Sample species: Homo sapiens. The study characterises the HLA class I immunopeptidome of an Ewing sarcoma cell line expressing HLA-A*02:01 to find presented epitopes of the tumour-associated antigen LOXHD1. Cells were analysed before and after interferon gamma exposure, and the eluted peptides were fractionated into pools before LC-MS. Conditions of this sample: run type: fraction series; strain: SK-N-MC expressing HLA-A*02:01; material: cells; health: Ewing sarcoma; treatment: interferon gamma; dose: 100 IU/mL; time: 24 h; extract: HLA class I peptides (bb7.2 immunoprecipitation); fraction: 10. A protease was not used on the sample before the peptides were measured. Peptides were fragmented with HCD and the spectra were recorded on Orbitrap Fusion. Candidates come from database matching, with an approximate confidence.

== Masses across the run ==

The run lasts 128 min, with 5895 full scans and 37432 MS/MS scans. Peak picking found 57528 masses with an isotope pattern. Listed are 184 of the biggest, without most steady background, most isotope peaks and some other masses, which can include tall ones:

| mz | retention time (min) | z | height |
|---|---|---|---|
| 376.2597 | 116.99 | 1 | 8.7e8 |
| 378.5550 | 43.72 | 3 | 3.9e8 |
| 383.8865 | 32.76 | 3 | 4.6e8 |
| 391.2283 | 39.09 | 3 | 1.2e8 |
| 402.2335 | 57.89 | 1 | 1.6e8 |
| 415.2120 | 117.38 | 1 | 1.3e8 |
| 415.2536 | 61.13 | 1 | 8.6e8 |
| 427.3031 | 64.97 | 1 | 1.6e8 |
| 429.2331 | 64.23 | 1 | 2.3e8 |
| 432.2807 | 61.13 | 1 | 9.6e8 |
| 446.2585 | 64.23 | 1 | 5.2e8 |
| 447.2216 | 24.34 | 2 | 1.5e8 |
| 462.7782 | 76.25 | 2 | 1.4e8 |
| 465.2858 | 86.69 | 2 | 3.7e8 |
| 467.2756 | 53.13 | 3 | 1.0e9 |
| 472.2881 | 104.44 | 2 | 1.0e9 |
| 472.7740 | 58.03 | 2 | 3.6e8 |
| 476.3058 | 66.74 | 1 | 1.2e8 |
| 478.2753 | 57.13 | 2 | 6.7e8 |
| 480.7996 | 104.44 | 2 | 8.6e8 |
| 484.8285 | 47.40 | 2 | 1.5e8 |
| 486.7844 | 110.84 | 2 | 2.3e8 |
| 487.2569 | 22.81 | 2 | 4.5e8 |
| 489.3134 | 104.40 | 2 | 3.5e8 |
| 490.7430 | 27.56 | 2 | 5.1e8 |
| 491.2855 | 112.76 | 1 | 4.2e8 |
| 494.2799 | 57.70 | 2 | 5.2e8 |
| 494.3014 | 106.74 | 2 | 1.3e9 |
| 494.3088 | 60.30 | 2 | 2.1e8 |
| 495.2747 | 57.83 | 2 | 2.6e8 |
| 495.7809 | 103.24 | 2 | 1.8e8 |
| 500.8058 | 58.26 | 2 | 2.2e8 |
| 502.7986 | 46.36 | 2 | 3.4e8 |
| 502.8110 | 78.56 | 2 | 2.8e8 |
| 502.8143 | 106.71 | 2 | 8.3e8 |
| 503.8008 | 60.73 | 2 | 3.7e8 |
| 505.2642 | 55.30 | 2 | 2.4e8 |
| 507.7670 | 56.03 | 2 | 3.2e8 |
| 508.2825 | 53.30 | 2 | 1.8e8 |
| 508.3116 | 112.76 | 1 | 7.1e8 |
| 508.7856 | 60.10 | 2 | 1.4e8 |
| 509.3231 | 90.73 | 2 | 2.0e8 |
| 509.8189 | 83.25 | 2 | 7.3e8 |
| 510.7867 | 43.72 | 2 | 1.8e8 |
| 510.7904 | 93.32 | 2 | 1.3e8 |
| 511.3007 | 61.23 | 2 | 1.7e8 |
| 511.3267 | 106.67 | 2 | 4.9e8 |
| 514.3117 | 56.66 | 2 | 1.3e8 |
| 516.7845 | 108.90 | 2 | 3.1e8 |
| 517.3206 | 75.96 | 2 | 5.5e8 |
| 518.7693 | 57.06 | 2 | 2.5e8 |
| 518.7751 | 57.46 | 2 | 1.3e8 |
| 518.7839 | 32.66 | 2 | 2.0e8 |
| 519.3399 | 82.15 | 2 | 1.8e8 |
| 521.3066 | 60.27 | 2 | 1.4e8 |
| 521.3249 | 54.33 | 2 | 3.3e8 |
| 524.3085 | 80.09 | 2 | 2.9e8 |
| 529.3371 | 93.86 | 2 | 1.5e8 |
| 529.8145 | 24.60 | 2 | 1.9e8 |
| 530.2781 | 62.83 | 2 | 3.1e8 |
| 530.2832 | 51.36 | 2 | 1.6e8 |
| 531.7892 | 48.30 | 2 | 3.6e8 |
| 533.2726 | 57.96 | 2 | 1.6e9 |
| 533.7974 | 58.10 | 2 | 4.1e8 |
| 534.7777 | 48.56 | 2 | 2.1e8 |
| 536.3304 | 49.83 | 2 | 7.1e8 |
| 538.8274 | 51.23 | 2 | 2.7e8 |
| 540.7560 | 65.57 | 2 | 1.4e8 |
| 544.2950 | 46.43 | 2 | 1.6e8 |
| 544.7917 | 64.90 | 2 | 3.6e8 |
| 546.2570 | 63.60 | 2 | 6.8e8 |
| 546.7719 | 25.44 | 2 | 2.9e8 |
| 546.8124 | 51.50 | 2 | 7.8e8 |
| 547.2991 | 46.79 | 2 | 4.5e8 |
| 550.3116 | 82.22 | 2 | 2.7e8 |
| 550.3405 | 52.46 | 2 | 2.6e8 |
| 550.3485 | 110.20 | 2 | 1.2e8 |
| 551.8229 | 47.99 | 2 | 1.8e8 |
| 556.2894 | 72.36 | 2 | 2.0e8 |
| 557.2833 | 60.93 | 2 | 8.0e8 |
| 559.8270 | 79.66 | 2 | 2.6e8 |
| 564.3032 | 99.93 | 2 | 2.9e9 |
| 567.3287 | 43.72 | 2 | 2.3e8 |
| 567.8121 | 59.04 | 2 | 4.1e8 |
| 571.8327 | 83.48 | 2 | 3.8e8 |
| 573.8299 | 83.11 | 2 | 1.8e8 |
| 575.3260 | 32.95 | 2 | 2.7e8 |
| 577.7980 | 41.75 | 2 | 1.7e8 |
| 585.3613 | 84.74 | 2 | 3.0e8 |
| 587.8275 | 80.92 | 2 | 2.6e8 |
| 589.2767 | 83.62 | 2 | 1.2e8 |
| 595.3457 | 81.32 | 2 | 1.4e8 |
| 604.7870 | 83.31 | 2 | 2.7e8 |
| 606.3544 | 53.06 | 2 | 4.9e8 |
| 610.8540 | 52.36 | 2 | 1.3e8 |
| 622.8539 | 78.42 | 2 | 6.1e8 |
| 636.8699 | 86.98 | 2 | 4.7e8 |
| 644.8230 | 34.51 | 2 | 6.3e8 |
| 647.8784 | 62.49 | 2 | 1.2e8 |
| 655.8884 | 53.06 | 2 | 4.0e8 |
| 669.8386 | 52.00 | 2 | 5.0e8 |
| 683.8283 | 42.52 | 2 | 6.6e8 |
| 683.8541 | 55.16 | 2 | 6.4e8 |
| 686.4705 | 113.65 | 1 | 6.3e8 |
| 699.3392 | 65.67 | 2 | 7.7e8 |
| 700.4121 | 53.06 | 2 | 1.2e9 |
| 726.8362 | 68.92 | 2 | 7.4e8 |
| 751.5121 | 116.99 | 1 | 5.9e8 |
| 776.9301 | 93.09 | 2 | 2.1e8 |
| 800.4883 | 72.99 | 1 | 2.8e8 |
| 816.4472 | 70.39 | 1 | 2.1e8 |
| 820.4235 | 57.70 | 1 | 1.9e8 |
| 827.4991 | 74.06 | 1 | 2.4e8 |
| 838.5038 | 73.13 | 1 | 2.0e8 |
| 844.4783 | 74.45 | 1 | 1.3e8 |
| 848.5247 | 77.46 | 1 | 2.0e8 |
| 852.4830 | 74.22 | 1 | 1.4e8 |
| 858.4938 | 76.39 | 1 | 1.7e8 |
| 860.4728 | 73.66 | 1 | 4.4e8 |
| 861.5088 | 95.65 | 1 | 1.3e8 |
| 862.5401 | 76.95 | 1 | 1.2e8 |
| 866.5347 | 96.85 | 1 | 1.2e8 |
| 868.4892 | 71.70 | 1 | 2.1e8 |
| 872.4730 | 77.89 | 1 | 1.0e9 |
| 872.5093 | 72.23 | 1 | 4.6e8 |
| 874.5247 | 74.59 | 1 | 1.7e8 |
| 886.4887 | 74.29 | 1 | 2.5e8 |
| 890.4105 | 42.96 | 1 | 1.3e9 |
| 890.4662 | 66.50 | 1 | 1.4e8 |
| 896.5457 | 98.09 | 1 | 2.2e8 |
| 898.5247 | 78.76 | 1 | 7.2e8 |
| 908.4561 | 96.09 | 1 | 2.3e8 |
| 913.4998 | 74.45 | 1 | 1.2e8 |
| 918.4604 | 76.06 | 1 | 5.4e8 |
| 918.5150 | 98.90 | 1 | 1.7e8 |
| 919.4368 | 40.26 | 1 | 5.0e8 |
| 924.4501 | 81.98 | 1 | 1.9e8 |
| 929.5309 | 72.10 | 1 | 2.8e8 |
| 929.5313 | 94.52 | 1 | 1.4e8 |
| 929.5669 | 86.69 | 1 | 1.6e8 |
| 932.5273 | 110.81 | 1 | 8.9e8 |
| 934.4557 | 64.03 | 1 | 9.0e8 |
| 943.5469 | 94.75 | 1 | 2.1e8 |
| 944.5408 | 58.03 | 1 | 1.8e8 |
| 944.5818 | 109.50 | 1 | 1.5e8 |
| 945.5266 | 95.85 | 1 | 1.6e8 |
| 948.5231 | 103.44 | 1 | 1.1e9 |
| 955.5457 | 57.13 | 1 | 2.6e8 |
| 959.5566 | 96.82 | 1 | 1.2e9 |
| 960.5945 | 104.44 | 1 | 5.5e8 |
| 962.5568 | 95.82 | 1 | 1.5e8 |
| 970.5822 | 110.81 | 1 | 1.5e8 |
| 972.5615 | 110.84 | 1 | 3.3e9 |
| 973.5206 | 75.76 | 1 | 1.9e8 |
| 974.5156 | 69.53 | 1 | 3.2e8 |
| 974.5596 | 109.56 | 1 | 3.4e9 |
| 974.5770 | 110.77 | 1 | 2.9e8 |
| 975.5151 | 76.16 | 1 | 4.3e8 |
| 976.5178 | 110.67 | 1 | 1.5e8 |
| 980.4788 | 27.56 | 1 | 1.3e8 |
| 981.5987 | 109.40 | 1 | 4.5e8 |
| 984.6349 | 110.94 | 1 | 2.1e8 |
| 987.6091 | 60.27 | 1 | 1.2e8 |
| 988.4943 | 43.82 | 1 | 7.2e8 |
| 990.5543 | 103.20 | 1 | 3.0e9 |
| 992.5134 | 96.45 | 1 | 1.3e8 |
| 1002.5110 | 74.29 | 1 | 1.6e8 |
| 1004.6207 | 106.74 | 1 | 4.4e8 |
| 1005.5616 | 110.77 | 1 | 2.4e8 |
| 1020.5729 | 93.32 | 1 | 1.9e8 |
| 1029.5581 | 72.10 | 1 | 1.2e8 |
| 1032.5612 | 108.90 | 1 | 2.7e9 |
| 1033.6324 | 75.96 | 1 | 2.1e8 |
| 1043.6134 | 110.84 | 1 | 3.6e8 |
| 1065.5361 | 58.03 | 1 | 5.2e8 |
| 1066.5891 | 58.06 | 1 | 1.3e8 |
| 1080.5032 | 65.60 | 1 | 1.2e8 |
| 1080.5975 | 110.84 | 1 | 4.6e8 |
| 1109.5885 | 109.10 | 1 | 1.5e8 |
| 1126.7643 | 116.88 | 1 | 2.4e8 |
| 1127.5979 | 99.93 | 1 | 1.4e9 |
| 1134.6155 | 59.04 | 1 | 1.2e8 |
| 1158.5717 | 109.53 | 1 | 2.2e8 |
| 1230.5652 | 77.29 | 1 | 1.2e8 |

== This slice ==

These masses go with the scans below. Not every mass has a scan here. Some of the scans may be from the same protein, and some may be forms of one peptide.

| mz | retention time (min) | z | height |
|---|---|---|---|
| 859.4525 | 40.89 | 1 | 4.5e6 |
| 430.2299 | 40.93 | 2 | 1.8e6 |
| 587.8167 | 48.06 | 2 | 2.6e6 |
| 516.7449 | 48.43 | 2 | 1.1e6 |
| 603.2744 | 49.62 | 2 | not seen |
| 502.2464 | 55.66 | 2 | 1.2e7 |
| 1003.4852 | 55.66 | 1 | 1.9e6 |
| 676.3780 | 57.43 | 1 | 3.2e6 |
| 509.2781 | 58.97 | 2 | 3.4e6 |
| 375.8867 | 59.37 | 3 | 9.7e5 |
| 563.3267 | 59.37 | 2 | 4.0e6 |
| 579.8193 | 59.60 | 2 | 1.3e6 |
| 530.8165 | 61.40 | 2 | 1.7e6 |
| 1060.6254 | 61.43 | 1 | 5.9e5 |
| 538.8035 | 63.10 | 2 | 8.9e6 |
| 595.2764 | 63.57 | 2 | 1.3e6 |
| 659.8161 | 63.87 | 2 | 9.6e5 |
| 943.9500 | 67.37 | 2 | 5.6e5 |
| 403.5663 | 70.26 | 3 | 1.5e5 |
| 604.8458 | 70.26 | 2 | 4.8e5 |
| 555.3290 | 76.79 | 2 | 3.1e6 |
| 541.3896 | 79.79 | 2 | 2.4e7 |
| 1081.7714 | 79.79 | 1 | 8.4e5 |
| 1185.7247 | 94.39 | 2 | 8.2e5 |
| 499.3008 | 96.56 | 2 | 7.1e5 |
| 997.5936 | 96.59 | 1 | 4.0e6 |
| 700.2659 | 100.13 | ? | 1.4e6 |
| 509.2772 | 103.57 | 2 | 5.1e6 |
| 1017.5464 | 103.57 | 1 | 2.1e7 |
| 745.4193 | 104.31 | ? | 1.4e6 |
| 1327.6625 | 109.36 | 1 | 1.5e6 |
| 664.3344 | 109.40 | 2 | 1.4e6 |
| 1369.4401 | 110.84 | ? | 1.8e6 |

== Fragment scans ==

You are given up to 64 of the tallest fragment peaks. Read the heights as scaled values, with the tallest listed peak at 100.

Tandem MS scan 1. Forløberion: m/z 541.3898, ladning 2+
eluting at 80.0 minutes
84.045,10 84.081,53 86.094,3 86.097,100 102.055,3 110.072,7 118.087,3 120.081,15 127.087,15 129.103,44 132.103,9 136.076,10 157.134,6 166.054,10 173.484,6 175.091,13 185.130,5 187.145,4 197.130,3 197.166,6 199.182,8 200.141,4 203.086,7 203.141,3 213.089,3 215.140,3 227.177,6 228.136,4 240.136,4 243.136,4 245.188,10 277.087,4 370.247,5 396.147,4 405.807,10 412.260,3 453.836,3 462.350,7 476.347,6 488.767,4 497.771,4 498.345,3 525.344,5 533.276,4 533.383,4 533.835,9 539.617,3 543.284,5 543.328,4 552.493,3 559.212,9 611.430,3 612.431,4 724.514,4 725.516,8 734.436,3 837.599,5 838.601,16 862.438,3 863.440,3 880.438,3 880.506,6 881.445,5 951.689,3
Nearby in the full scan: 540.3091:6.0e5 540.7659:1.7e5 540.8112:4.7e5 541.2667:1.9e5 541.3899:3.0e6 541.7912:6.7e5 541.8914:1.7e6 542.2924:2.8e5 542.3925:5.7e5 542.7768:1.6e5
Rank 1: KLQKLLILL
ID confidence: 0.99
From: NEDD4-binding protein 2-like 2 (N4BP2L2, Q92802)
Labelled peaks: 84.05 (immonium Q-NH3), 84.08 (immonium K-NH3), 86.10 (immonium L/I), 132.10 (y1), 227.18 (y2-H2O), 245.19 (y2), 370.25 (b3), 498.35 (b4), 611.43 (b5), 724.51 (b6), 837.60 (b7)
Likely co-fragmented peptide: ALLNIYTEM(+15.99) [z=2] - 166.05 (y1), 185.13 (b2), 396.15 (y3), 412.26 (b4), 525.34 (b5), 559.21 (y4)

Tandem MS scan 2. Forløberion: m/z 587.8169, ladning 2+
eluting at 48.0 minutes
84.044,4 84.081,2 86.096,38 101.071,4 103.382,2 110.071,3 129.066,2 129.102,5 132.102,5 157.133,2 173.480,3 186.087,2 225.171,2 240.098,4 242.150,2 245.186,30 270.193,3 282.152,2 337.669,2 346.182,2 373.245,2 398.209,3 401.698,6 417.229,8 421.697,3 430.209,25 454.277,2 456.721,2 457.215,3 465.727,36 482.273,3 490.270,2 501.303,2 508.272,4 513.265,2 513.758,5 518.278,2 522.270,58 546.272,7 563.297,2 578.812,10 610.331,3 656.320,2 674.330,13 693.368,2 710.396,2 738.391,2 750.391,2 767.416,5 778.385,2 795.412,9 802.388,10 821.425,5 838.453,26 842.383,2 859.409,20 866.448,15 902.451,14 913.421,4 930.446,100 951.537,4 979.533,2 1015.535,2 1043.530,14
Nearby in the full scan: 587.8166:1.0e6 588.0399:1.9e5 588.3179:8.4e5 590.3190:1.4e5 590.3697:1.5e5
Rank 1: RLM(+15.99)EQQGALL
ID confidence: 0.99
From: Outer dense fiber protein 2 (ODF2, Q5BJF6)
Labelled peaks: 84.04 (immonium E-H2O), 86.10 (immonium L/I), 101.07 (immonium Q), 129.07 (int. GA), 132.10 (y1), 186.09 (int. QG), 242.15 (int. GAL), 245.19 (y2), 270.19 (b2), 337.67 (b5 2+), 373.25 (y4), 401.70 (b6 2+), 417.23 (b3), 421.70 (b7-NH3 2+), 430.21 (b7 2+), 456.72 (b8-H2O 2+), 457.22 (b8-NH3 2+), 465.73 (b8 2+), 482.27 (b4-CH4SO), 501.30 (y5), 513.27 (b9-H2O 2+), 513.76 (b9-NH3 2+), 518.28 (a4), 522.27 (b9 2+), 546.27 (b4), 578.81 (precursor-H2O 2+), 610.33 (b5-CH4SO), 656.32 (b5-H2O), 674.33 (b5), 738.39 (b6-CH4SO), 795.41 (b7-CH4SO), 802.39 (b6), 842.38 (b7-NH3), 859.41 (b7), 866.45 (b8-CH4SO), 902.45 (a8), 913.42 (b8-NH3), 930.45 (b8), 979.53 (b9-CH4SO), 1015.54 (a9), 1043.53 (b9)

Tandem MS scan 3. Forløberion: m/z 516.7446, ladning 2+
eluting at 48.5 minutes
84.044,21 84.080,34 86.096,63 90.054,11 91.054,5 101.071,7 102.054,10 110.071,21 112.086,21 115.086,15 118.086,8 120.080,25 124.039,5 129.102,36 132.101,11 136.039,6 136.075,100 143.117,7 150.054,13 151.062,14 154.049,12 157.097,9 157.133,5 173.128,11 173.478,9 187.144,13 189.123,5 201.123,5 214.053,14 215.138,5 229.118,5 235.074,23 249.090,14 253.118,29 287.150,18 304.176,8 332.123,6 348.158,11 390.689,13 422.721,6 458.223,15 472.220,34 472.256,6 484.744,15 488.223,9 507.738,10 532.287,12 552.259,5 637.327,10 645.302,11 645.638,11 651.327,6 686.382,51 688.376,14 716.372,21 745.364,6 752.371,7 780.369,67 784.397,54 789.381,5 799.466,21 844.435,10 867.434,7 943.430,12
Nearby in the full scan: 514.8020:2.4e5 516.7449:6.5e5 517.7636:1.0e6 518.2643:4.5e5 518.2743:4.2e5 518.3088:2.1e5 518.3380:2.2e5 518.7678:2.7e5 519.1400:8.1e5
Rank 1: TM(+15.99)FRVEYA
ID confidence: 0.99
From: Histone acetyltransferase type B catalytic subunit (HAT1, O14929)
Labelled peaks: 84.04 (immonium E-H2O), 90.05 (y1), 102.05 (immonium E), 112.09 (immonium R-NH3), 120.08 (immonium F), 136.08 (immonium Y), 249.09 (b2), 253.12 (y2), 390.69 (b6 2+), 472.22 (b7 2+), 484.74 (precursor-CH4SO 2+), 507.74 (precursor-H2O 2+), 532.29 (int. FRVE), 552.26 (b4), 637.33 (y5), 651.33 (b5), 716.37 (b6-CH4SO), 752.37 (a6), 780.37 (b6), 784.40 (y6), 867.43 (y7-CH4SO), 943.43 (b7)

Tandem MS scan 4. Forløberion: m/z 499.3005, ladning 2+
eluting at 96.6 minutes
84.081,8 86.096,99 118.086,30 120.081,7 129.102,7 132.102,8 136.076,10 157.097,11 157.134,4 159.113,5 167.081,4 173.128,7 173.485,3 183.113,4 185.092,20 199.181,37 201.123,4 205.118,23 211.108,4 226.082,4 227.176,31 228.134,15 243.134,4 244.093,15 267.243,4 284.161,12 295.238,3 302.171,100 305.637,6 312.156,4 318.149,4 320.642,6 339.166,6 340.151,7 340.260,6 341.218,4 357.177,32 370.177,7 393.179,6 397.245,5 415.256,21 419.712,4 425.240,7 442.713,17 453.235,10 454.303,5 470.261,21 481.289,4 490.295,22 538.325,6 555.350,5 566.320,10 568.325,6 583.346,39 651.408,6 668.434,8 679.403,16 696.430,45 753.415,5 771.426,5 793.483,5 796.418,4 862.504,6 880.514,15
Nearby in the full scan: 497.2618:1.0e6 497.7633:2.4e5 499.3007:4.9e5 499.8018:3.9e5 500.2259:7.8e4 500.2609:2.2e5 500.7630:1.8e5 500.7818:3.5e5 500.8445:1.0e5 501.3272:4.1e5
Rank 1: LLLNELPSV
ID confidence: 0.99
From: H/ACA ribonucleoprotein complex non-core subunit NAF1 (NAF1, Q96HR8)
Labelled peaks: 86.10 (immonium L/I), 118.09 (y1), 157.10 (int. PS-CO), 167.08 (int. PS-H2O), 185.09 (int. PS), 199.18 (a2), 205.12 (y2), 226.08 (int. NE-H2O), 227.18 (b2), 228.13 (int. LN), 243.13 (int. EL), 244.09 (int. NE), 284.16 (y3-H2O), 302.17 (y3), 339.17 (int. LNE-H2O), 340.26 (b3), 341.22 (int. LLN), 357.18 (int. LNE), 397.25 (y4-H2O), 415.26 (y4), 454.30 (b4), 470.26 (int. LLNE), 490.30 (precursor-H2O 2+), 555.35 (a5), 566.32 (b5-NH3), 583.35 (b5), 668.43 (a6), 679.40 (b6-NH3), 696.43 (b6), 753.42 (y7-H2O), 771.43 (y7), 793.48 (b7), 862.50 (b8-H2O), 880.51 (b8)

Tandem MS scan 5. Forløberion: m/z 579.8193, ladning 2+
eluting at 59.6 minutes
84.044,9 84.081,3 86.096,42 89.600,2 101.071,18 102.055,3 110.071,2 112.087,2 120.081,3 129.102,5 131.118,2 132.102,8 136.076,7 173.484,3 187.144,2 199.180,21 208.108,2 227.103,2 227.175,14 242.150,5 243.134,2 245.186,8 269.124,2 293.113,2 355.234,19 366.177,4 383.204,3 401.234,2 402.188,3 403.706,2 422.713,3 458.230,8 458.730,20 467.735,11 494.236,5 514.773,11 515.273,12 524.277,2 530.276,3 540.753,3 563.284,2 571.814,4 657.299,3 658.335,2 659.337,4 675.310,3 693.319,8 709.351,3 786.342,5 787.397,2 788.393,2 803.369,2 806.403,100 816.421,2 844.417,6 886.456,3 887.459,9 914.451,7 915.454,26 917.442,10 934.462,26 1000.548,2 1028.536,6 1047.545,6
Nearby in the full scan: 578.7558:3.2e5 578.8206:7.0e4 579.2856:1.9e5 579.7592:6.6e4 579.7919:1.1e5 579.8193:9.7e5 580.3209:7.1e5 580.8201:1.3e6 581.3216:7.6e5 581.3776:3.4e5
Compared with scan 2, the neutral mass is about 16.00 Da lighter. The peaks in common include that scan's y1 and y2. Shifted by that mass: that scan's b3 to 401.23, b4 to 530.28, b5 to 658.34, b8 to 914.45.
Rank 1: RLMEQQGALL
ID confidence: 0.90
From: Outer dense fiber protein 2 (ODF2, Q5BJF6)
Labelled peaks: 84.04 (immonium E-H2O), 86.10 (immonium L/I), 101.07 (immonium Q), 102.06 (immonium E), 112.09 (immonium R-NH3), 132.10 (y1), 227.18 (y2-H2O), 245.19 (y2), 355.23 (y4-H2O), 401.23 (b3), 530.28 (b4), 658.34 (b5), 886.46 (a8), 914.45 (b8)

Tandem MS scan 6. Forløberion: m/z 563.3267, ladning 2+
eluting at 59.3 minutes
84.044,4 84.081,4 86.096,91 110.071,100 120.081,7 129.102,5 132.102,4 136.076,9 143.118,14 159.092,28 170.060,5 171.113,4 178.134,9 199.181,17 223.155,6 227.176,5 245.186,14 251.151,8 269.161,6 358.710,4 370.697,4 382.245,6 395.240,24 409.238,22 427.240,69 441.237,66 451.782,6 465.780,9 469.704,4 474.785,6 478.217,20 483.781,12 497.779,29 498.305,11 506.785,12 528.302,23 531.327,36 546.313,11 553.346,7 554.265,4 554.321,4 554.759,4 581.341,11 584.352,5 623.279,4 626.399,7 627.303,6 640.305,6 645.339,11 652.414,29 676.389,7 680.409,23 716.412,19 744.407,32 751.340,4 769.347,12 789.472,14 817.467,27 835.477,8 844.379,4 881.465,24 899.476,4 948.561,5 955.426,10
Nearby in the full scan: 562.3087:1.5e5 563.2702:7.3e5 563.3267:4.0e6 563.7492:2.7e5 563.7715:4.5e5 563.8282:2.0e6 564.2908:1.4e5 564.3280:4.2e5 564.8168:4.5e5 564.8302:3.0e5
Rank 1: LLDRM(+15.99)VHLL
ID confidence: 0.99
From: Negative elongation factor C/D (NELFCD, Q8IXH7)
Labelled peaks: 86.10 (immonium L/I), 110.07 (immonium H), 132.10 (y1), 199.18 (a2), 223.16 (int. HL-CO), 227.18 (b2), 245.19 (y2), 251.15 (int. HL), 382.25 (y3), 441.24 (b7 2+), 474.79 (y8-CH4SO 2+), 497.78 (b8 2+), 498.31 (b4), 506.79 (y8 2+), 531.33 (precursor-CH4SO 2+), 554.32 (precursor-H2O 2+), 581.34 (b5-CH4SO), 645.34 (b5), 680.41 (b6-CH4SO), 716.41 (a6), 744.41 (b6), 817.47 (b7-CH4SO), 835.48 (y7-CH4SO), 881.47 (b7), 899.48 (y7), 948.56 (y8-CH4SO)

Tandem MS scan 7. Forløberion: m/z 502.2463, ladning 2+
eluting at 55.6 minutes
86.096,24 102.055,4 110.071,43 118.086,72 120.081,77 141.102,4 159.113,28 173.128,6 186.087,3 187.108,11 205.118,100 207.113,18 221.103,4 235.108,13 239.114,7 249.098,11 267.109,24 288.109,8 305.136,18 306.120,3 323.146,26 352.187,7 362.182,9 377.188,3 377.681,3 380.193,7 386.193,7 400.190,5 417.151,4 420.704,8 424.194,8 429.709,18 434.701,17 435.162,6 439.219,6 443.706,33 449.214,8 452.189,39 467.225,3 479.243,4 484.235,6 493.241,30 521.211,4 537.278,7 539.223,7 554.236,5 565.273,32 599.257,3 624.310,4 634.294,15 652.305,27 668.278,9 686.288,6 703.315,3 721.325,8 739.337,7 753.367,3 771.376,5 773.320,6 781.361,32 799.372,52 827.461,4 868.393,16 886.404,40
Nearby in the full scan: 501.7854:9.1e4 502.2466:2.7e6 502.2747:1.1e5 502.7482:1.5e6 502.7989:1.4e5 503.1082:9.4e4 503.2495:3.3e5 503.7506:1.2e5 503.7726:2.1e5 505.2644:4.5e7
Rank 1: GQHEISFSV
ID confidence: 0.99
From: Zinc finger protein 148 (ZNF148, Q9UQR1)
Labelled peaks: 86.10 (immonium L/I), 102.06 (immonium E), 110.07 (immonium H), 118.09 (y1), 120.08 (immonium F), 186.09 (b2), 187.11 (y2-H2O), 205.12 (y2), 207.11 (int. SF-CO), 235.11 (int. SF), 239.11 (int. HE-CO), 249.10 (int. HE-H2O), 267.11 (int. HE), 305.14 (b3-H2O), 306.12 (b3-NH3), 323.15 (b3), 352.19 (y3), 362.18 (int. HEI-H2O), 380.19 (int. HEI), 400.19 (b7 2+), 424.19 (a4), 434.70 (b8-H2O 2+), 435.16 (b4-NH3), 439.22 (y4), 443.71 (b8 2+), 452.19 (b4), 467.23 (int. HEIS), 493.24 (precursor-H2O 2+), 537.28 (a5), 565.27 (b5), 624.31 (a6), 634.29 (b6-H2O), 652.31 (b6), 771.38 (a7), 781.36 (b7-H2O), 799.37 (b7), 868.39 (b8-H2O), 886.40 (b8)

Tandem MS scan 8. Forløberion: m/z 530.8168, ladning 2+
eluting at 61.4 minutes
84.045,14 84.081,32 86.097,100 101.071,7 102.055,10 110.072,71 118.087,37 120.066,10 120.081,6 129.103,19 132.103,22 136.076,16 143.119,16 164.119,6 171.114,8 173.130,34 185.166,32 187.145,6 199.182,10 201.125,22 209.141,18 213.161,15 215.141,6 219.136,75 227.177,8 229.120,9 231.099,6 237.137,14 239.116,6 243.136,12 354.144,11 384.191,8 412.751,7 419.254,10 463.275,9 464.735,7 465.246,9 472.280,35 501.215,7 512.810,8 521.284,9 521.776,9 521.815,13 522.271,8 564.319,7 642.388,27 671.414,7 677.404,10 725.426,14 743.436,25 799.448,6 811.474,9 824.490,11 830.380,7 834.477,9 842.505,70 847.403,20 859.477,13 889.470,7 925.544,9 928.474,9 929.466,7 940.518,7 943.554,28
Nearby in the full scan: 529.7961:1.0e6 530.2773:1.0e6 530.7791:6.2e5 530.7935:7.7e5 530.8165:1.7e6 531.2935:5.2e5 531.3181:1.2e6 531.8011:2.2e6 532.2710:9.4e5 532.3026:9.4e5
Rank 1: KTIEGITVTV
ID confidence: 0.99
From: AP-3 complex subunit mu-1 (AP3M1, Q9Y2T2)
Labelled peaks: 84.05 (immonium E-H2O), 84.08 (immonium K-NH3), 86.10 (immonium L/I), 102.06 (immonium E), 118.09 (y1), 143.12 (int. GI-CO), 171.11 (int. GI), 187.15 (int. TI-CO), 201.13 (y2-H2O), 215.14 (int. TI), 219.14 (y2), 243.14 (int. IE), 412.75 (b8-H2O 2+), 419.25 (y4), 463.28 (b9-H2O 2+), 472.28 (b4), 521.82 (precursor-H2O 2+), 642.39 (b6), 725.43 (b7-H2O), 743.44 (b7), 824.49 (b8-H2O), 842.51 (b8), 925.54 (b9-H2O), 943.55 (b9)
Likely co-fragmented peptide: HVLDVIHEV [z=2] - 237.14 (b2), 384.19 (y3), 465.25 (b4), 564.32 (b5), 677.40 (b6)

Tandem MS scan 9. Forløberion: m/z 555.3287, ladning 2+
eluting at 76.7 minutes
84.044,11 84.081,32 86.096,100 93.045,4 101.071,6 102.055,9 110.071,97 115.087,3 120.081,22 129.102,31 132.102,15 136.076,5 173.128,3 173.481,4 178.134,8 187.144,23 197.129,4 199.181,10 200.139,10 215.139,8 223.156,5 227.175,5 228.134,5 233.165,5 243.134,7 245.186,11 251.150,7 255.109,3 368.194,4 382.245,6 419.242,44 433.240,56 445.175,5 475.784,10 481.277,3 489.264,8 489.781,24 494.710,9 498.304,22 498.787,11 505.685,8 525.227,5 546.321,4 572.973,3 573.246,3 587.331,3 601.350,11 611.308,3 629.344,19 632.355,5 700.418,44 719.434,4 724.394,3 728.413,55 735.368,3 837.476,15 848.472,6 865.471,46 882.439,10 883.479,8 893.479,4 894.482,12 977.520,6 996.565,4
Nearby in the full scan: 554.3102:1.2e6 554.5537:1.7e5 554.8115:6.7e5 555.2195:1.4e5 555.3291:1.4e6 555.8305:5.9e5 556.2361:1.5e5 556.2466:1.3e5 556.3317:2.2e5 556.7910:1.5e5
Compared with scan 6, this peptide measures about 16.00 Da lighter. Shared peaks include that scan's b2, b4, y1, y2 and y3. Shifted by that mass, divided by the ion's charge: scan 6's b5 to 629.34, b6 to 728.41, b7 to 865.47, b7 2+ to 433.24, b8 2+ to 489.78.
Rank 1: LLDRMVHLL
ID confidence: 0.99
From: Negative elongation factor C/D (NELFCD, Q8IXH7)
Labelled peaks: 86.10 (immonium L/I), 110.07 (immonium H), 132.10 (y1), 199.18 (a2), 223.16 (int. HL-CO), 227.18 (b2), 245.19 (y2), 251.15 (int. HL), 382.25 (y3), 433.24 (b7 2+), 481.28 (b4-NH3), 489.78 (b8 2+), 498.30 (b4), 498.79 (y8 2+), 546.32 (precursor-H2O 2+), 601.35 (a5), 629.34 (b5), 700.42 (a6), 728.41 (b6), 837.48 (a7), 865.47 (b7), 883.48 (y7), 996.57 (y8)

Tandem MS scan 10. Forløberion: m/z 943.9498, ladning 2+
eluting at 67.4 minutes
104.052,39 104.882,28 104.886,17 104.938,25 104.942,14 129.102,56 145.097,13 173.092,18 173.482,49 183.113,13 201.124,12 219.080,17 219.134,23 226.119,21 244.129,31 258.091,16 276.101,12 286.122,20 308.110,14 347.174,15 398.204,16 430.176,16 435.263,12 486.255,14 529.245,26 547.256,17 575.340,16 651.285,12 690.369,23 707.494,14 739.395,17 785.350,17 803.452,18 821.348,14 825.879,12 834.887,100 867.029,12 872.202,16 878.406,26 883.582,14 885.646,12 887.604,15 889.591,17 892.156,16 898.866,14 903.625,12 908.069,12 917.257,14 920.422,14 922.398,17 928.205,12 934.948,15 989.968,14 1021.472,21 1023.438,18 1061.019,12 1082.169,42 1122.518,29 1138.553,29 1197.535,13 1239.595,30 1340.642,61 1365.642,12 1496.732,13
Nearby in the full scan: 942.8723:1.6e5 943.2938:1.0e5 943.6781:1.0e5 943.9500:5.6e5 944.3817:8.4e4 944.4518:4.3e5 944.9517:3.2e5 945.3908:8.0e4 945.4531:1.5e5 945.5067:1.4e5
Rank 1: none found

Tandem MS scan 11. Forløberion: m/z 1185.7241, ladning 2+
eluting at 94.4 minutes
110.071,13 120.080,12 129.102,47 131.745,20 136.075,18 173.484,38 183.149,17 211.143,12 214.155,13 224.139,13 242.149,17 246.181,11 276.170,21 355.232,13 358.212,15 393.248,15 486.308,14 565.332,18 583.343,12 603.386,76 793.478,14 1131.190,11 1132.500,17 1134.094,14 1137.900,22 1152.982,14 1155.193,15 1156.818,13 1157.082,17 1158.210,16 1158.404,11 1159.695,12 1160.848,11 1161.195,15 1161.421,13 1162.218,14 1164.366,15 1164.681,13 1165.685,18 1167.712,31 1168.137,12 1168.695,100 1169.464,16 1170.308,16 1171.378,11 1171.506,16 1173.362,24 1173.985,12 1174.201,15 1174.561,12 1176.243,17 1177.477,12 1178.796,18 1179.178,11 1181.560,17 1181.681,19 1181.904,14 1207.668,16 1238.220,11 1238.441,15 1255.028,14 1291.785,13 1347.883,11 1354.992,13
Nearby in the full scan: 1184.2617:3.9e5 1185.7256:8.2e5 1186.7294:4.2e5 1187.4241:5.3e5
Rank 1: unidentified

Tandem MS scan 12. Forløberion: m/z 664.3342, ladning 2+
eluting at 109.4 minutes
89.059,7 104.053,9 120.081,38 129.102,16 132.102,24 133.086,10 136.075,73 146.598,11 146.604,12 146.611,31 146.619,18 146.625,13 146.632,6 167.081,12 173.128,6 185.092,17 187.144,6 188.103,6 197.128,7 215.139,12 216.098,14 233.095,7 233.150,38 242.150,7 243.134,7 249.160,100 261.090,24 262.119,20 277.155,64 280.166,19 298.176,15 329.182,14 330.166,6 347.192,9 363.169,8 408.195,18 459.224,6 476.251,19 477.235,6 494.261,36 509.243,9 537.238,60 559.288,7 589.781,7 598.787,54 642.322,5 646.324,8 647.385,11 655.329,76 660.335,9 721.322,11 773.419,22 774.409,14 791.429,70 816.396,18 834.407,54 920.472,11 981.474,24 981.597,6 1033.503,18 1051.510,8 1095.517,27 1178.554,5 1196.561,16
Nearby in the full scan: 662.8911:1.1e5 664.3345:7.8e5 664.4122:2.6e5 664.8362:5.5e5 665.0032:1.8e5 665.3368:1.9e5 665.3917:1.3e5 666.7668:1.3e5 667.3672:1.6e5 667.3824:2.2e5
Rank 1: YIMEPSIFNTL
ID confidence: 0.99
From: Negative elongation factor C/D (NELFCD, Q8IXH7)
Labelled peaks: 104.05 (immonium M), 120.08 (immonium F), 132.10 (y1), 136.08 (immonium Y), 167.08 (int. PS-H2O), 185.09 (int. PS), 188.10 (int. NT-CO), 215.14 (y2-H2O), 216.10 (int. NT), 233.10 (int. ME-CO), 233.15 (y2), 249.16 (a2), 261.09 (int. ME), 262.12 (int. FN), 277.16 (b2), 280.17 (int. PSI-H2O), 298.18 (int. PSI), 329.18 (y3-H2O), 330.17 (y3-NH3), 347.19 (y3), 363.17 (int. FNT), 408.20 (b3), 476.25 (y4-H2O), 477.24 (y4-NH3), 494.26 (y4), 509.24 (a4), 537.24 (b4), 559.29 (int. PSIFN), 655.33 (precursor-H2O 2+), 660.34 (int. PSIFNT), 721.32 (b6), 773.42 (y7-H2O), 774.41 (y7-NH3), 791.43 (y7), 816.40 (b7-H2O), 834.41 (b7), 920.47 (y8), 981.47 (b8), 1033.50 (y9-H2O), 1051.51 (y9), 1095.52 (b9), 1178.55 (b10-H2O), 1196.56 (b10)

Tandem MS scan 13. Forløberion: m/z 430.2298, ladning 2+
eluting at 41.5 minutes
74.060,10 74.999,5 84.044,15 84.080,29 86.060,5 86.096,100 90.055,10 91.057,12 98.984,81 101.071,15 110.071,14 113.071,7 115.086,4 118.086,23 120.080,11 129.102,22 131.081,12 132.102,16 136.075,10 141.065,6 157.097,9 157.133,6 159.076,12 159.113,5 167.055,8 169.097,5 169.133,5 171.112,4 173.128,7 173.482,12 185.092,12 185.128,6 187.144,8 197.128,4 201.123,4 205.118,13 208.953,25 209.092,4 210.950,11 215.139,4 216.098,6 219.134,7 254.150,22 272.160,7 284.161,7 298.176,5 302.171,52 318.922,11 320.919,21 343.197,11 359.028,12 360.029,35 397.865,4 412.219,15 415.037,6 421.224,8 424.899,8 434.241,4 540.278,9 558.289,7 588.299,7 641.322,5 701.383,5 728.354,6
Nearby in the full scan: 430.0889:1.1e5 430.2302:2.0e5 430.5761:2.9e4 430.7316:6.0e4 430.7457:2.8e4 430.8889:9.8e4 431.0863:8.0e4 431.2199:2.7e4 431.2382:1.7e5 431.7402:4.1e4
Rank 1: GTIASQPSV
ID confidence: 0.99
From: Zinc finger protein 148 (ZNF148, Q9UQR1)
Labelled peaks: 74.06 (immonium T), 84.04 (immonium Q-NH3), 86.10 (immonium L/I), 101.07 (immonium Q), 118.09 (y1), 131.08 (a2), 141.07 (b2-H2O), 159.08 (b2), 205.12 (y2), 254.15 (b3-H2O), 272.16 (b3), 284.16 (y3-H2O), 302.17 (y3), 343.20 (b4), 412.22 (b5-H2O), 421.22 (precursor-H2O 2+), 540.28 (b6-H2O), 558.29 (b6), 588.30 (y6), 701.38 (y7)

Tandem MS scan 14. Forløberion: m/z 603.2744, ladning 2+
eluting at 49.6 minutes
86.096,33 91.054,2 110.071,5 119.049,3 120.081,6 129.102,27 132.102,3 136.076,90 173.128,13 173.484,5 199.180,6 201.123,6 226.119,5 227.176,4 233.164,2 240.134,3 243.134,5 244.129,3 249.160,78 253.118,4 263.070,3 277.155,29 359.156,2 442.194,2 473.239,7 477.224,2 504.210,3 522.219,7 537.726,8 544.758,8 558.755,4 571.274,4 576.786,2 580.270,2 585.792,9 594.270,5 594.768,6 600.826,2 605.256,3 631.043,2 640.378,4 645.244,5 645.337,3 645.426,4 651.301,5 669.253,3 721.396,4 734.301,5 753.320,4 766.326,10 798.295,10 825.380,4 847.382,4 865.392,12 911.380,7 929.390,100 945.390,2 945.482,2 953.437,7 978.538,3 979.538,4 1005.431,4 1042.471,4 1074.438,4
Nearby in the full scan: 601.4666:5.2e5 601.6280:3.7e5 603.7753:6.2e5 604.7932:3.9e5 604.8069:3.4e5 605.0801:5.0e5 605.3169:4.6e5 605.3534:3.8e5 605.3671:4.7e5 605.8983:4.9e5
Rank 1: YIYDKDM(+15.99)EI
ID confidence: 0.99
From: Ubiquitin carboxyl-terminal hydrolase 22 (USP22, Q9UPT9)
Labelled peaks: 86.10 (immonium L/I), 132.10 (y1), 136.08 (immonium Y), 243.13 (y2-H2O), 244.13 (int. DK), 249.16 (a2), 263.07 (int. DM(+15.99)), 277.16 (b2), 359.16 (int. DKD), 522.22 (int. YDKD), 537.73 (b8 2+), 571.27 (precursor-CH4SO 2+), 594.27 (precursor-H2O 2+), 594.77 (precursor-NH3 2+), 651.30 (y5), 766.33 (y6), 865.39 (y7-CH4SO), 911.38 (y7-H2O), 929.39 (y7), 945.39 (b7), 1042.47 (y8), 1074.44 (b8)

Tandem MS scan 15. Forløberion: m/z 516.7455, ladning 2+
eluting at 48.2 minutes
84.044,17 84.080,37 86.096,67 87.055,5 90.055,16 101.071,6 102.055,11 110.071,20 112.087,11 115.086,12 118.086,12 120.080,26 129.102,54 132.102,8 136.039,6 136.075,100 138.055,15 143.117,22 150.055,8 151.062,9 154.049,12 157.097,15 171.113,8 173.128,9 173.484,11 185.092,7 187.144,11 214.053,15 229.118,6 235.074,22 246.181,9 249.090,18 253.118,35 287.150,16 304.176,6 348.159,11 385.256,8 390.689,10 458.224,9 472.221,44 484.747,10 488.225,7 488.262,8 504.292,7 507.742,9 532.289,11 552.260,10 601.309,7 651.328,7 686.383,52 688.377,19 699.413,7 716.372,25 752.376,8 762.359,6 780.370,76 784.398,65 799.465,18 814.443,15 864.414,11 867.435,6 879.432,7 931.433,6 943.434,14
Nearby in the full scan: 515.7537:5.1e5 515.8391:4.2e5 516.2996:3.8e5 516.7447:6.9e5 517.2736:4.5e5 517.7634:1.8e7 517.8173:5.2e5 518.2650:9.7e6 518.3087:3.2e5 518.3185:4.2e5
Same precursor as scan 3 and at about the same time. Recurring here: scan 3's b5, b6, b6 2+, b7, b7 2+, y1, y2 and y6.
Rank 1: TM(+15.99)FRVEYA
ID confidence: 0.99
From: Histone acetyltransferase type B catalytic subunit (HAT1, O14929)
Labelled peaks: 84.04 (immonium E-H2O), 90.06 (y1), 102.06 (immonium E), 112.09 (immonium R-NH3), 120.08 (immonium F), 136.08 (immonium Y), 185.09 (b2-CH4SO), 249.09 (b2), 253.12 (y2), 390.69 (b6 2+), 472.22 (b7 2+), 484.75 (precursor-CH4SO 2+), 488.26 (b4-CH4SO), 507.74 (precursor-H2O 2+), 532.29 (int. FRVE), 552.26 (b4), 651.33 (b5), 716.37 (b6-CH4SO), 752.38 (a6), 762.36 (b6-H2O), 780.37 (b6), 784.40 (y6), 867.44 (y7-CH4SO), 879.43 (b7-CH4SO), 931.43 (y7), 943.43 (b7)

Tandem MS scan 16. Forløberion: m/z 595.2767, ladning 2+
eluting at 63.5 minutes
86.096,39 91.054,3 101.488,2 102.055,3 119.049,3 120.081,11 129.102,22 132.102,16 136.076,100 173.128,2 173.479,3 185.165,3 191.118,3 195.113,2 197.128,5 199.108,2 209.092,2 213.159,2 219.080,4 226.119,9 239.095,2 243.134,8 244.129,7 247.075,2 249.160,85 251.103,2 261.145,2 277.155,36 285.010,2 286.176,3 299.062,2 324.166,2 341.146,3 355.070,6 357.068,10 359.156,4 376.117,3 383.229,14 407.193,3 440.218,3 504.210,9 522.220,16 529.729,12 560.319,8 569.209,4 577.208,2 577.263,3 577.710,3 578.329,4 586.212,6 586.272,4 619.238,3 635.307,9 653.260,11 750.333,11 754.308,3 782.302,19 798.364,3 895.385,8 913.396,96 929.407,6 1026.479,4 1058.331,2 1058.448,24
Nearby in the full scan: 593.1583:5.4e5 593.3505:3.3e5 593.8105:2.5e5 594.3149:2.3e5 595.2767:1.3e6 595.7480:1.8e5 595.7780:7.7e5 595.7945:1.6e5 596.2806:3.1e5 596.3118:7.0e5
Compared with scan 14, the neutral mass is about 16.00 Da lighter. Recurring here: scan 14's b2 and y1. Moved by the same mass, divided by the ion's charge: scan 14's b7 to 929.41, b8 to 1058.45, b8 2+ to 529.73, y5 to 635.31, y6 to 750.33.
Rank 1: YIYDKDMEI
ID confidence: 0.99
From: Ubiquitin carboxyl-terminal hydrolase 22 (USP22, Q9UPT9)
Labelled peaks: 86.10 (immonium L/I), 102.06 (immonium E), 132.10 (y1), 136.08 (immonium Y), 219.08 (int. DM-CO), 243.13 (y2-H2O), 244.13 (int. DK), 247.08 (int. DM), 249.16 (a2), 261.15 (y2), 277.16 (b2), 359.16 (int. DKD), 376.12 (int. DME), 407.19 (int. YDK), 440.22 (b3), 504.21 (int. KDME), 522.22 (int. YDKD), 529.73 (b8 2+), 586.27 (precursor-H2O 2+), 635.31 (y5), 750.33 (y6), 798.36 (b6), 895.39 (y7-H2O), 913.40 (y7), 929.41 (b7), 1026.48 (y8), 1058.45 (b8)

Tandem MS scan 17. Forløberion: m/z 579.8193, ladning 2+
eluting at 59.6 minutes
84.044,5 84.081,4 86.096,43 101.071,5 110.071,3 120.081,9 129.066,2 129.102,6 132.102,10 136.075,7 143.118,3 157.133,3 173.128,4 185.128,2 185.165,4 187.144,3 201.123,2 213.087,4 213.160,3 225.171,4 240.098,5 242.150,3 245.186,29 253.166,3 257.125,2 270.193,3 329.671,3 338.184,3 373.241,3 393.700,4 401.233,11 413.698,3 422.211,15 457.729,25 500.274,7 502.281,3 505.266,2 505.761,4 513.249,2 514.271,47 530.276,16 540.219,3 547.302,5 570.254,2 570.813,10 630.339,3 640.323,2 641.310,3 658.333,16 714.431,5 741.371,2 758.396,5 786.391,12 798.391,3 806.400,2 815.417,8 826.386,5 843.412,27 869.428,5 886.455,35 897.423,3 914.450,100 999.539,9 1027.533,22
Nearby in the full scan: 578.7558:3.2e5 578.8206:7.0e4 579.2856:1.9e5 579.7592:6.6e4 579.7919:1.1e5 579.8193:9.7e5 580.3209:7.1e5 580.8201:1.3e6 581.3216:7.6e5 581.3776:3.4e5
Same precursor as scan 5 and at about the same time. Shared peaks include that scan's b3, b4, b5, b8, y1 and y2.
Rank 1: RLMEQQGALL
ID confidence: 0.99
From: Outer dense fiber protein 2 (ODF2, Q5BJF6)
Labelled peaks: 84.04 (immonium E-H2O), 86.10 (immonium L/I), 101.07 (immonium Q), 129.07 (int. GA), 132.10 (y1), 157.13 (int. AL-CO), 185.13 (int. AL), 242.15 (int. GAL), 245.19 (y2), 253.17 (b2-NH3), 257.13 (int. QQ), 270.19 (b2), 329.67 (b5 2+), 373.24 (y4), 393.70 (b6 2+), 401.23 (b3), 413.70 (b7-NH3 2+), 422.21 (b7 2+), 457.73 (b8 2+), 502.28 (a4), 505.27 (b9-H2O 2+), 505.76 (b9-NH3 2+), 513.25 (b4-NH3), 514.27 (b9 2+), 530.28 (b4), 570.81 (precursor-H2O 2+), 630.34 (a5), 640.32 (b5-H2O), 641.31 (b5-NH3), 658.33 (b5), 741.37 (y7-NH3), 758.40 (a6), 786.39 (b6), 815.42 (a7), 826.39 (b7-NH3), 843.41 (b7), 886.46 (a8), 897.42 (b8-NH3), 914.45 (b8), 999.54 (a9), 1027.53 (b9)

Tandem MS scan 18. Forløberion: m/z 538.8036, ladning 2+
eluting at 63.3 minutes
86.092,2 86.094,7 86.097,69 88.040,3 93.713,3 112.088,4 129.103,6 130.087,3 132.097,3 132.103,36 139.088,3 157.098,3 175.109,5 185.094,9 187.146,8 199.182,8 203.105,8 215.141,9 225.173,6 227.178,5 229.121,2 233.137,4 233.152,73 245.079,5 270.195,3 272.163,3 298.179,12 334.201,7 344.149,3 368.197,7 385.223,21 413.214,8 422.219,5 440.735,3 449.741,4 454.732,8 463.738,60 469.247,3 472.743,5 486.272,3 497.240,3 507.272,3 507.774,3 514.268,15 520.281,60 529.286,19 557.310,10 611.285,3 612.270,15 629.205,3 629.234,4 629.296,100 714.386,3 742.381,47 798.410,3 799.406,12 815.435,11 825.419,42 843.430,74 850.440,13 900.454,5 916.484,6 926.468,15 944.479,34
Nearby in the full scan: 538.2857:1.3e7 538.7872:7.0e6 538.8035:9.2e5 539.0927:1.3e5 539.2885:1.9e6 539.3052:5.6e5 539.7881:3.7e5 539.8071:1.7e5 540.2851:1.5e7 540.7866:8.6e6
Rank 1: IIDEVVNKF
ID confidence: 0.60
From: BAG family molecular chaperone regulator 2 (BAG2, O95816), if the peptide is right
Labelled peaks: 86.10 (immonium L/I), 88.04 (immonium D), 199.18 (a2), 227.18 (b2), 850.44 (y7)

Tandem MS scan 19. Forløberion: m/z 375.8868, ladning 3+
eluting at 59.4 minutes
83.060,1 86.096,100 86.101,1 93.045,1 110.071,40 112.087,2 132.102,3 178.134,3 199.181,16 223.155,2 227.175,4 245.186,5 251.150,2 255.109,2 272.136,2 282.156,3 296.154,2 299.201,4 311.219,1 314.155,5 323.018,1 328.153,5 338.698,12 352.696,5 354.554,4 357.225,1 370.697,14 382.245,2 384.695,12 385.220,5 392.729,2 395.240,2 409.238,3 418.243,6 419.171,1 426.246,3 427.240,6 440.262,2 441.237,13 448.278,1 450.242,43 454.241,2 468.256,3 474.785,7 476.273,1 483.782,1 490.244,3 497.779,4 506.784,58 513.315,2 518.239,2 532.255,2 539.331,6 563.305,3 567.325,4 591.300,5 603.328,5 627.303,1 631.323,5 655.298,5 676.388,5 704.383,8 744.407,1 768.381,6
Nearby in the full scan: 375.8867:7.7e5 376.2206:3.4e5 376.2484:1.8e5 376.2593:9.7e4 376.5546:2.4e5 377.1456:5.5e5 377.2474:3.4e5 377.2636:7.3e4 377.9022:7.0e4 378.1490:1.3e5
Same neutral mass as scan 6, in a different charge state and at about the same time. Recurring here: scan 6's b2, b6, b7 2+, b8 2+, y1, y2, y3 and y8 2+.
Rank 1: LLDRM(+15.99)VHLL
ID confidence: 0.99
From: Negative elongation factor C/D (NELFCD, Q8IXH7)
Labelled peaks: 86.10 (immonium L/I), 110.07 (immonium H), 112.09 (immonium R-NH3), 132.10 (y1), 199.18 (a2), 223.16 (int. HL-CO), 227.18 (b2), 245.19 (y2), 251.15 (int. HL), 272.14 (int. DR), 354.55 (precursor-CH4SO 3+), 382.25 (y3), 385.22 (int. LDR), 392.73 (y6 2+), 418.24 (y7-CH4SO 2+), 419.17 (int. DRM(+15.99)), 441.24 (b7 2+), 450.24 (y7 2+), 474.79 (y8-CH4SO 2+), 497.78 (b8 2+), 506.78 (y8 2+), 518.24 (int. DRM(+15.99)V), 532.26 (int. LDRM(+15.99)), 744.41 (b6)

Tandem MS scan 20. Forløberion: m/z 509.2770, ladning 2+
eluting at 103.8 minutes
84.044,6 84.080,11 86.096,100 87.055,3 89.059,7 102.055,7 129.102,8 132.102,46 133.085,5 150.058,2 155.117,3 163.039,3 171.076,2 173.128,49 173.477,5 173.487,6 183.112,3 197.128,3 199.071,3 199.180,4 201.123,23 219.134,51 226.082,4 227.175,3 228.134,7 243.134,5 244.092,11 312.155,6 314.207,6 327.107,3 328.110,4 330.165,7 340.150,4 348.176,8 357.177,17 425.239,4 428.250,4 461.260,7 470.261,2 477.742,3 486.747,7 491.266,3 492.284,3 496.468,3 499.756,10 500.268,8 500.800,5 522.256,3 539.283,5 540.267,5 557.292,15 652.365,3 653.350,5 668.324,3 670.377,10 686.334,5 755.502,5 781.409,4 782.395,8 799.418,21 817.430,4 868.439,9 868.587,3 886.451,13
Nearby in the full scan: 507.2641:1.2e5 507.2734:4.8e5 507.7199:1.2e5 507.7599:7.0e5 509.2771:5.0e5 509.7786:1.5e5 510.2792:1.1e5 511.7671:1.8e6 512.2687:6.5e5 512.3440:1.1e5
Rank 1: SLLNEIESI
ID confidence: 0.99
From: Paired amphipathic helix protein Sin3a (SIN3A, Q96ST3)
Labelled peaks: 84.04 (immonium E-H2O), 86.10 (immonium L/I), 87.06 (immonium N), 102.06 (immonium E), 132.10 (y1), 173.13 (a2), 183.11 (b2-H2O), 199.18 (int. LL-CO), 201.12 (b2), 219.13 (y2), 226.08 (int. NE-H2O), 227.18 (int. LL), 228.13 (int. LN), 243.13 (int. EI), 244.09 (int. NE), 314.21 (b3), 330.17 (y3-H2O), 348.18 (y3), 357.18 (int. LNE), 428.25 (b4), 461.26 (y4), 470.26 (int. LLNE), 500.27 (precursor-H2O 2+), 539.28 (b5-H2O), 540.27 (b5-NH3), 557.29 (b5), 652.37 (b6-H2O), 653.35 (b6-NH3), 670.38 (b6), 686.33 (y6-H2O), 781.41 (b7-H2O), 782.40 (b7-NH3), 799.42 (b7), 817.43 (y7), 868.44 (b8-H2O), 886.45 (b8)

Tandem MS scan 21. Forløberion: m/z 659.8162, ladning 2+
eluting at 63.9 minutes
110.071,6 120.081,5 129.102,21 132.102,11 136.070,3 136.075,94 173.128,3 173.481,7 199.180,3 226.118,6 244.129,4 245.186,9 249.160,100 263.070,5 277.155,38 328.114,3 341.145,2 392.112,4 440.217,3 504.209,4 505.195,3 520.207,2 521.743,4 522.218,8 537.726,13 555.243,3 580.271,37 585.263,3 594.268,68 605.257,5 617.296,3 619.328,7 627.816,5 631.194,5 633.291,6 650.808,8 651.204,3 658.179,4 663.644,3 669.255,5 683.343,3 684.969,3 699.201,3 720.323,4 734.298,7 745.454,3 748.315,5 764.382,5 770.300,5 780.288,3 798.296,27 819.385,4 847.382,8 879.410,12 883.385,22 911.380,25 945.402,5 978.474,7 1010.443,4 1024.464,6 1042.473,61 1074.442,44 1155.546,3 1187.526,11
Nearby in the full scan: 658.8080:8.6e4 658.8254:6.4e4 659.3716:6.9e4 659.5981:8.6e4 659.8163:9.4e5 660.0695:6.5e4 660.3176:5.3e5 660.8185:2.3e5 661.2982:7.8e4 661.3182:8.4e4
Relative to scan 14, this peptide measures about 113.08 Da heavier. Recurring here: scan 14's b2, b7, b8, b8 2+ and y1. Shifted by that mass: that scan's y5 to 764.38 (y6 here), y6 to 879.41 (y7 here), y7 to 1042.47 (y8 here), y8 to 1155.55 (y9 here).
Rank 1: YIYDKDM(+15.99)EII
ID confidence: 0.99
From: Ubiquitin carboxyl-terminal hydrolase 22 (USP22, Q9UPT9)
Labelled peaks: 132.10 (y1), 136.08 (immonium Y), 244.13 (int. DK), 245.19 (y2), 249.16 (a2), 263.07 (int. DM(+15.99)), 277.16 (b2), 392.11 (int. DM(+15.99)E), 440.22 (b3), 505.20 (int. DM(+15.99)EI), 520.21 (int. KDM(+15.99)E), 521.74 (y8 2+), 522.22 (int. YDKD), 537.73 (b8 2+), 555.24 (b4), 585.26 (b9-H2O 2+), 594.27 (b9 2+), 627.82 (precursor-CH4SO 2+), 650.81 (precursor-H2O 2+), 683.34 (b5), 764.38 (y6), 879.41 (y7), 945.40 (b7), 978.47 (y8-CH4SO), 1010.44 (b8-CH4SO), 1024.46 (y8-H2O), 1042.47 (y8), 1074.44 (b8), 1155.55 (y9), 1187.53 (b9)

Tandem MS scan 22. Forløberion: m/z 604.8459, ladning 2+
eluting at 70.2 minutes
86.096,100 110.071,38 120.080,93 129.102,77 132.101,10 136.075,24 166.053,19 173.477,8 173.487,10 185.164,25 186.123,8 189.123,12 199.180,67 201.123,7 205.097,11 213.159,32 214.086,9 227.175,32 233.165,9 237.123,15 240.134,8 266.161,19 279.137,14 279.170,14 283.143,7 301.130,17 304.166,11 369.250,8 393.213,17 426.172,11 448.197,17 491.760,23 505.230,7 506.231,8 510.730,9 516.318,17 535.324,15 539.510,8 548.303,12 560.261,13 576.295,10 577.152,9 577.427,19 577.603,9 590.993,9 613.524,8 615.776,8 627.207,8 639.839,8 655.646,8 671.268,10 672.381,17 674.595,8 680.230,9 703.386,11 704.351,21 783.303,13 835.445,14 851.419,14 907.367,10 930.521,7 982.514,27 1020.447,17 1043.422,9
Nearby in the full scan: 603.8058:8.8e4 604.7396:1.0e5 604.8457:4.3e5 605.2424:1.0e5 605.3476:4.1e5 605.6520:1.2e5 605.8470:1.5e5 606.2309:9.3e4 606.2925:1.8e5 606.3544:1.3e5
Rank 1: LLFYHKQFL
ID confidence: 0.99
From: Ubiquitin carboxyl-terminal hydrolase 22 (USP22, Q9UPT9)
Labelled peaks: 86.10 (immonium L/I), 110.07 (immonium H), 120.08 (immonium F), 132.10 (y1), 136.08 (immonium Y), 199.18 (a2), 227.18 (b2), 266.16 (int. HK), 279.17 (y2), 301.13 (int. YH), 448.20 (int. FYH), 491.76 (y7 2+), 535.32 (y4), 548.30 (y8 2+), 576.30 (int. FYHK), 672.38 (y5), 835.45 (y6), 930.52 (b7), 982.51 (y7)

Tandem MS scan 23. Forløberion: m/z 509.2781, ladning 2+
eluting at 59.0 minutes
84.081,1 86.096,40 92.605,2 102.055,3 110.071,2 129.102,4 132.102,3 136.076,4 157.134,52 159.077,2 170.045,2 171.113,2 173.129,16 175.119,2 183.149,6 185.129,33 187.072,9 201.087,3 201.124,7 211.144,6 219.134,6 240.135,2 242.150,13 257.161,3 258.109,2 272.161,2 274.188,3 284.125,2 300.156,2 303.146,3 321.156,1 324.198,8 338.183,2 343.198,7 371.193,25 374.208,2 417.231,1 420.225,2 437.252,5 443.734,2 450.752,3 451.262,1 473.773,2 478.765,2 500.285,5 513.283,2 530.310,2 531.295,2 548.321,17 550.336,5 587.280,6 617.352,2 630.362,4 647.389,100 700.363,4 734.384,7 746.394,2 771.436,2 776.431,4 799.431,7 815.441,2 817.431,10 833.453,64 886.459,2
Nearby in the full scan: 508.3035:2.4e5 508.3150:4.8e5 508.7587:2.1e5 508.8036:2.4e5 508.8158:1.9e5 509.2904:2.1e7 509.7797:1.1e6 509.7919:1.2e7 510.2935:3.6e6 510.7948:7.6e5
Rank 1: SLAELDEKI
ID confidence: 0.55
Next best: AVAEEVLSSI, 0.15
From: MAP3K12-binding inhibitory protein 1 (MBIP, Q9NS73), if the peptide is right
Labelled peaks (best match): 84.08 (immonium K-NH3), 86.10 (immonium L/I), 102.06 (immonium E), 132.10 (y1), 173.13 (a2), 201.12 (b2), 272.16 (b3), 443.73 (b8 2+), 617.35 (y5), 746.39 (y6), 817.43 (y7), 886.46 (b8)
Likely co-fragmented peptide: ALGEPLYRV [z=2] - 185.13 (b2), 242.15 (b3), 274.19 (y2), 371.19 (b4), 437.25 (y3), 550.34 (y4), 647.39 (y5), 776.43 (y6), 833.45 (y7)

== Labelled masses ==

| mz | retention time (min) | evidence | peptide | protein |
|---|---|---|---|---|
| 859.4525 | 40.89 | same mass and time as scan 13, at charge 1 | GTIASQPSV | ZNF148 |
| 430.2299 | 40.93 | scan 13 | GTIASQPSV | ZNF148 |
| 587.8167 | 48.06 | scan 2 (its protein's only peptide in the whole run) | RLM(+15.99)EQQGALL | ODF2 (rests on one peptide) |
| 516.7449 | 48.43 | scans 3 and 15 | TM(+15.99)FRVEYA | HAT1 |
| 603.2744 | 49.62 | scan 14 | YIYDKDM(+15.99)EI | USP22 |
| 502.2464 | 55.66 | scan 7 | GQHEISFSV | ZNF148 |
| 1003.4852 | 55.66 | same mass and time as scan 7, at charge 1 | GQHEISFSV | ZNF148 |
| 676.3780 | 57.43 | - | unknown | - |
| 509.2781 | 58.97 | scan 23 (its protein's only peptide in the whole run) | SLAELDEKI (uncertain) | MBIP, if the peptide is right (rests on one peptide) |
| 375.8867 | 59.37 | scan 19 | LLDRM(+15.99)VHLL | NELFCD |
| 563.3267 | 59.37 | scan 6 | LLDRM(+15.99)VHLL | NELFCD |
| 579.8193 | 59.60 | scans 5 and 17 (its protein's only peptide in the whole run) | RLMEQQGALL | ODF2 (rests on one peptide) |
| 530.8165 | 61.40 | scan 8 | KTIEGITVTV | AP3M1 |
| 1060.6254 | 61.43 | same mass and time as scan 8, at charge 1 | KTIEGITVTV | AP3M1 |
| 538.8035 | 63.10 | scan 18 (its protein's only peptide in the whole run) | IIDEVVNKF (uncertain) | BAG2, if the peptide is right (rests on one peptide) |
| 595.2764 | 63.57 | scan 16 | YIYDKDMEI | USP22 |
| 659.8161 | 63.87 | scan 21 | YIYDKDM(+15.99)EII | USP22 |
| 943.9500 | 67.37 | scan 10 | unknown | - |
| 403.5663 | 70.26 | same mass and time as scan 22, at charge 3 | LLFYHKQFL | USP22 |
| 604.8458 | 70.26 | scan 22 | LLFYHKQFL | USP22 |
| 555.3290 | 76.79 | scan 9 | LLDRMVHLL | NELFCD |
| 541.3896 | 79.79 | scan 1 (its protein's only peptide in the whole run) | KLQKLLILL | N4BP2L2 (rests on one peptide) |
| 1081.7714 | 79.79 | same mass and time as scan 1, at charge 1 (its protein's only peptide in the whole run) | KLQKLLILL | N4BP2L2 (rests on one peptide) |
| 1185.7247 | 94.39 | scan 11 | unknown | - |
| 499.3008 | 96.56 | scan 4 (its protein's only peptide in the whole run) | LLLNELPSV | NAF1 (rests on one peptide) |
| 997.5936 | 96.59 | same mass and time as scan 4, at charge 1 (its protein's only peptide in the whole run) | LLLNELPSV | NAF1 (rests on one peptide) |
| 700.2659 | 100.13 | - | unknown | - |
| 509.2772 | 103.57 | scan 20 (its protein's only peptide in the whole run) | SLLNEIESI | SIN3A (rests on one peptide) |
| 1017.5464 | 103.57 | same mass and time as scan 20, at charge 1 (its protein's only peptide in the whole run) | SLLNEIESI | SIN3A (rests on one peptide) |
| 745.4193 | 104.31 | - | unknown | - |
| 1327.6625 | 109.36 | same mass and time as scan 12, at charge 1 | YIMEPSIFNTL | NELFCD |
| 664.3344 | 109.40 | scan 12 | YIMEPSIFNTL | NELFCD |
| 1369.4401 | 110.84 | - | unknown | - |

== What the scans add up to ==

- Scans 6, 9, 12 and 19: 2 peptides of Negative elongation factor C/D (NELFCD, Q8IXH7). These scans cover residues 56-66 and 496-504 of its 590 residues.
- Scans 7 and 13: 2 peptides of Zinc finger protein 148 (ZNF148, Q9UQR1). These scans cover residues 492-500 and 554-562 of its 794 residues.
- Scans 14, 16, 21 and 22: 3 peptides of Ubiquitin carboxyl-terminal hydrolase 22 (USP22, Q9UPT9). These scans cover residues 118-127 and 514-522 of its 525 residues.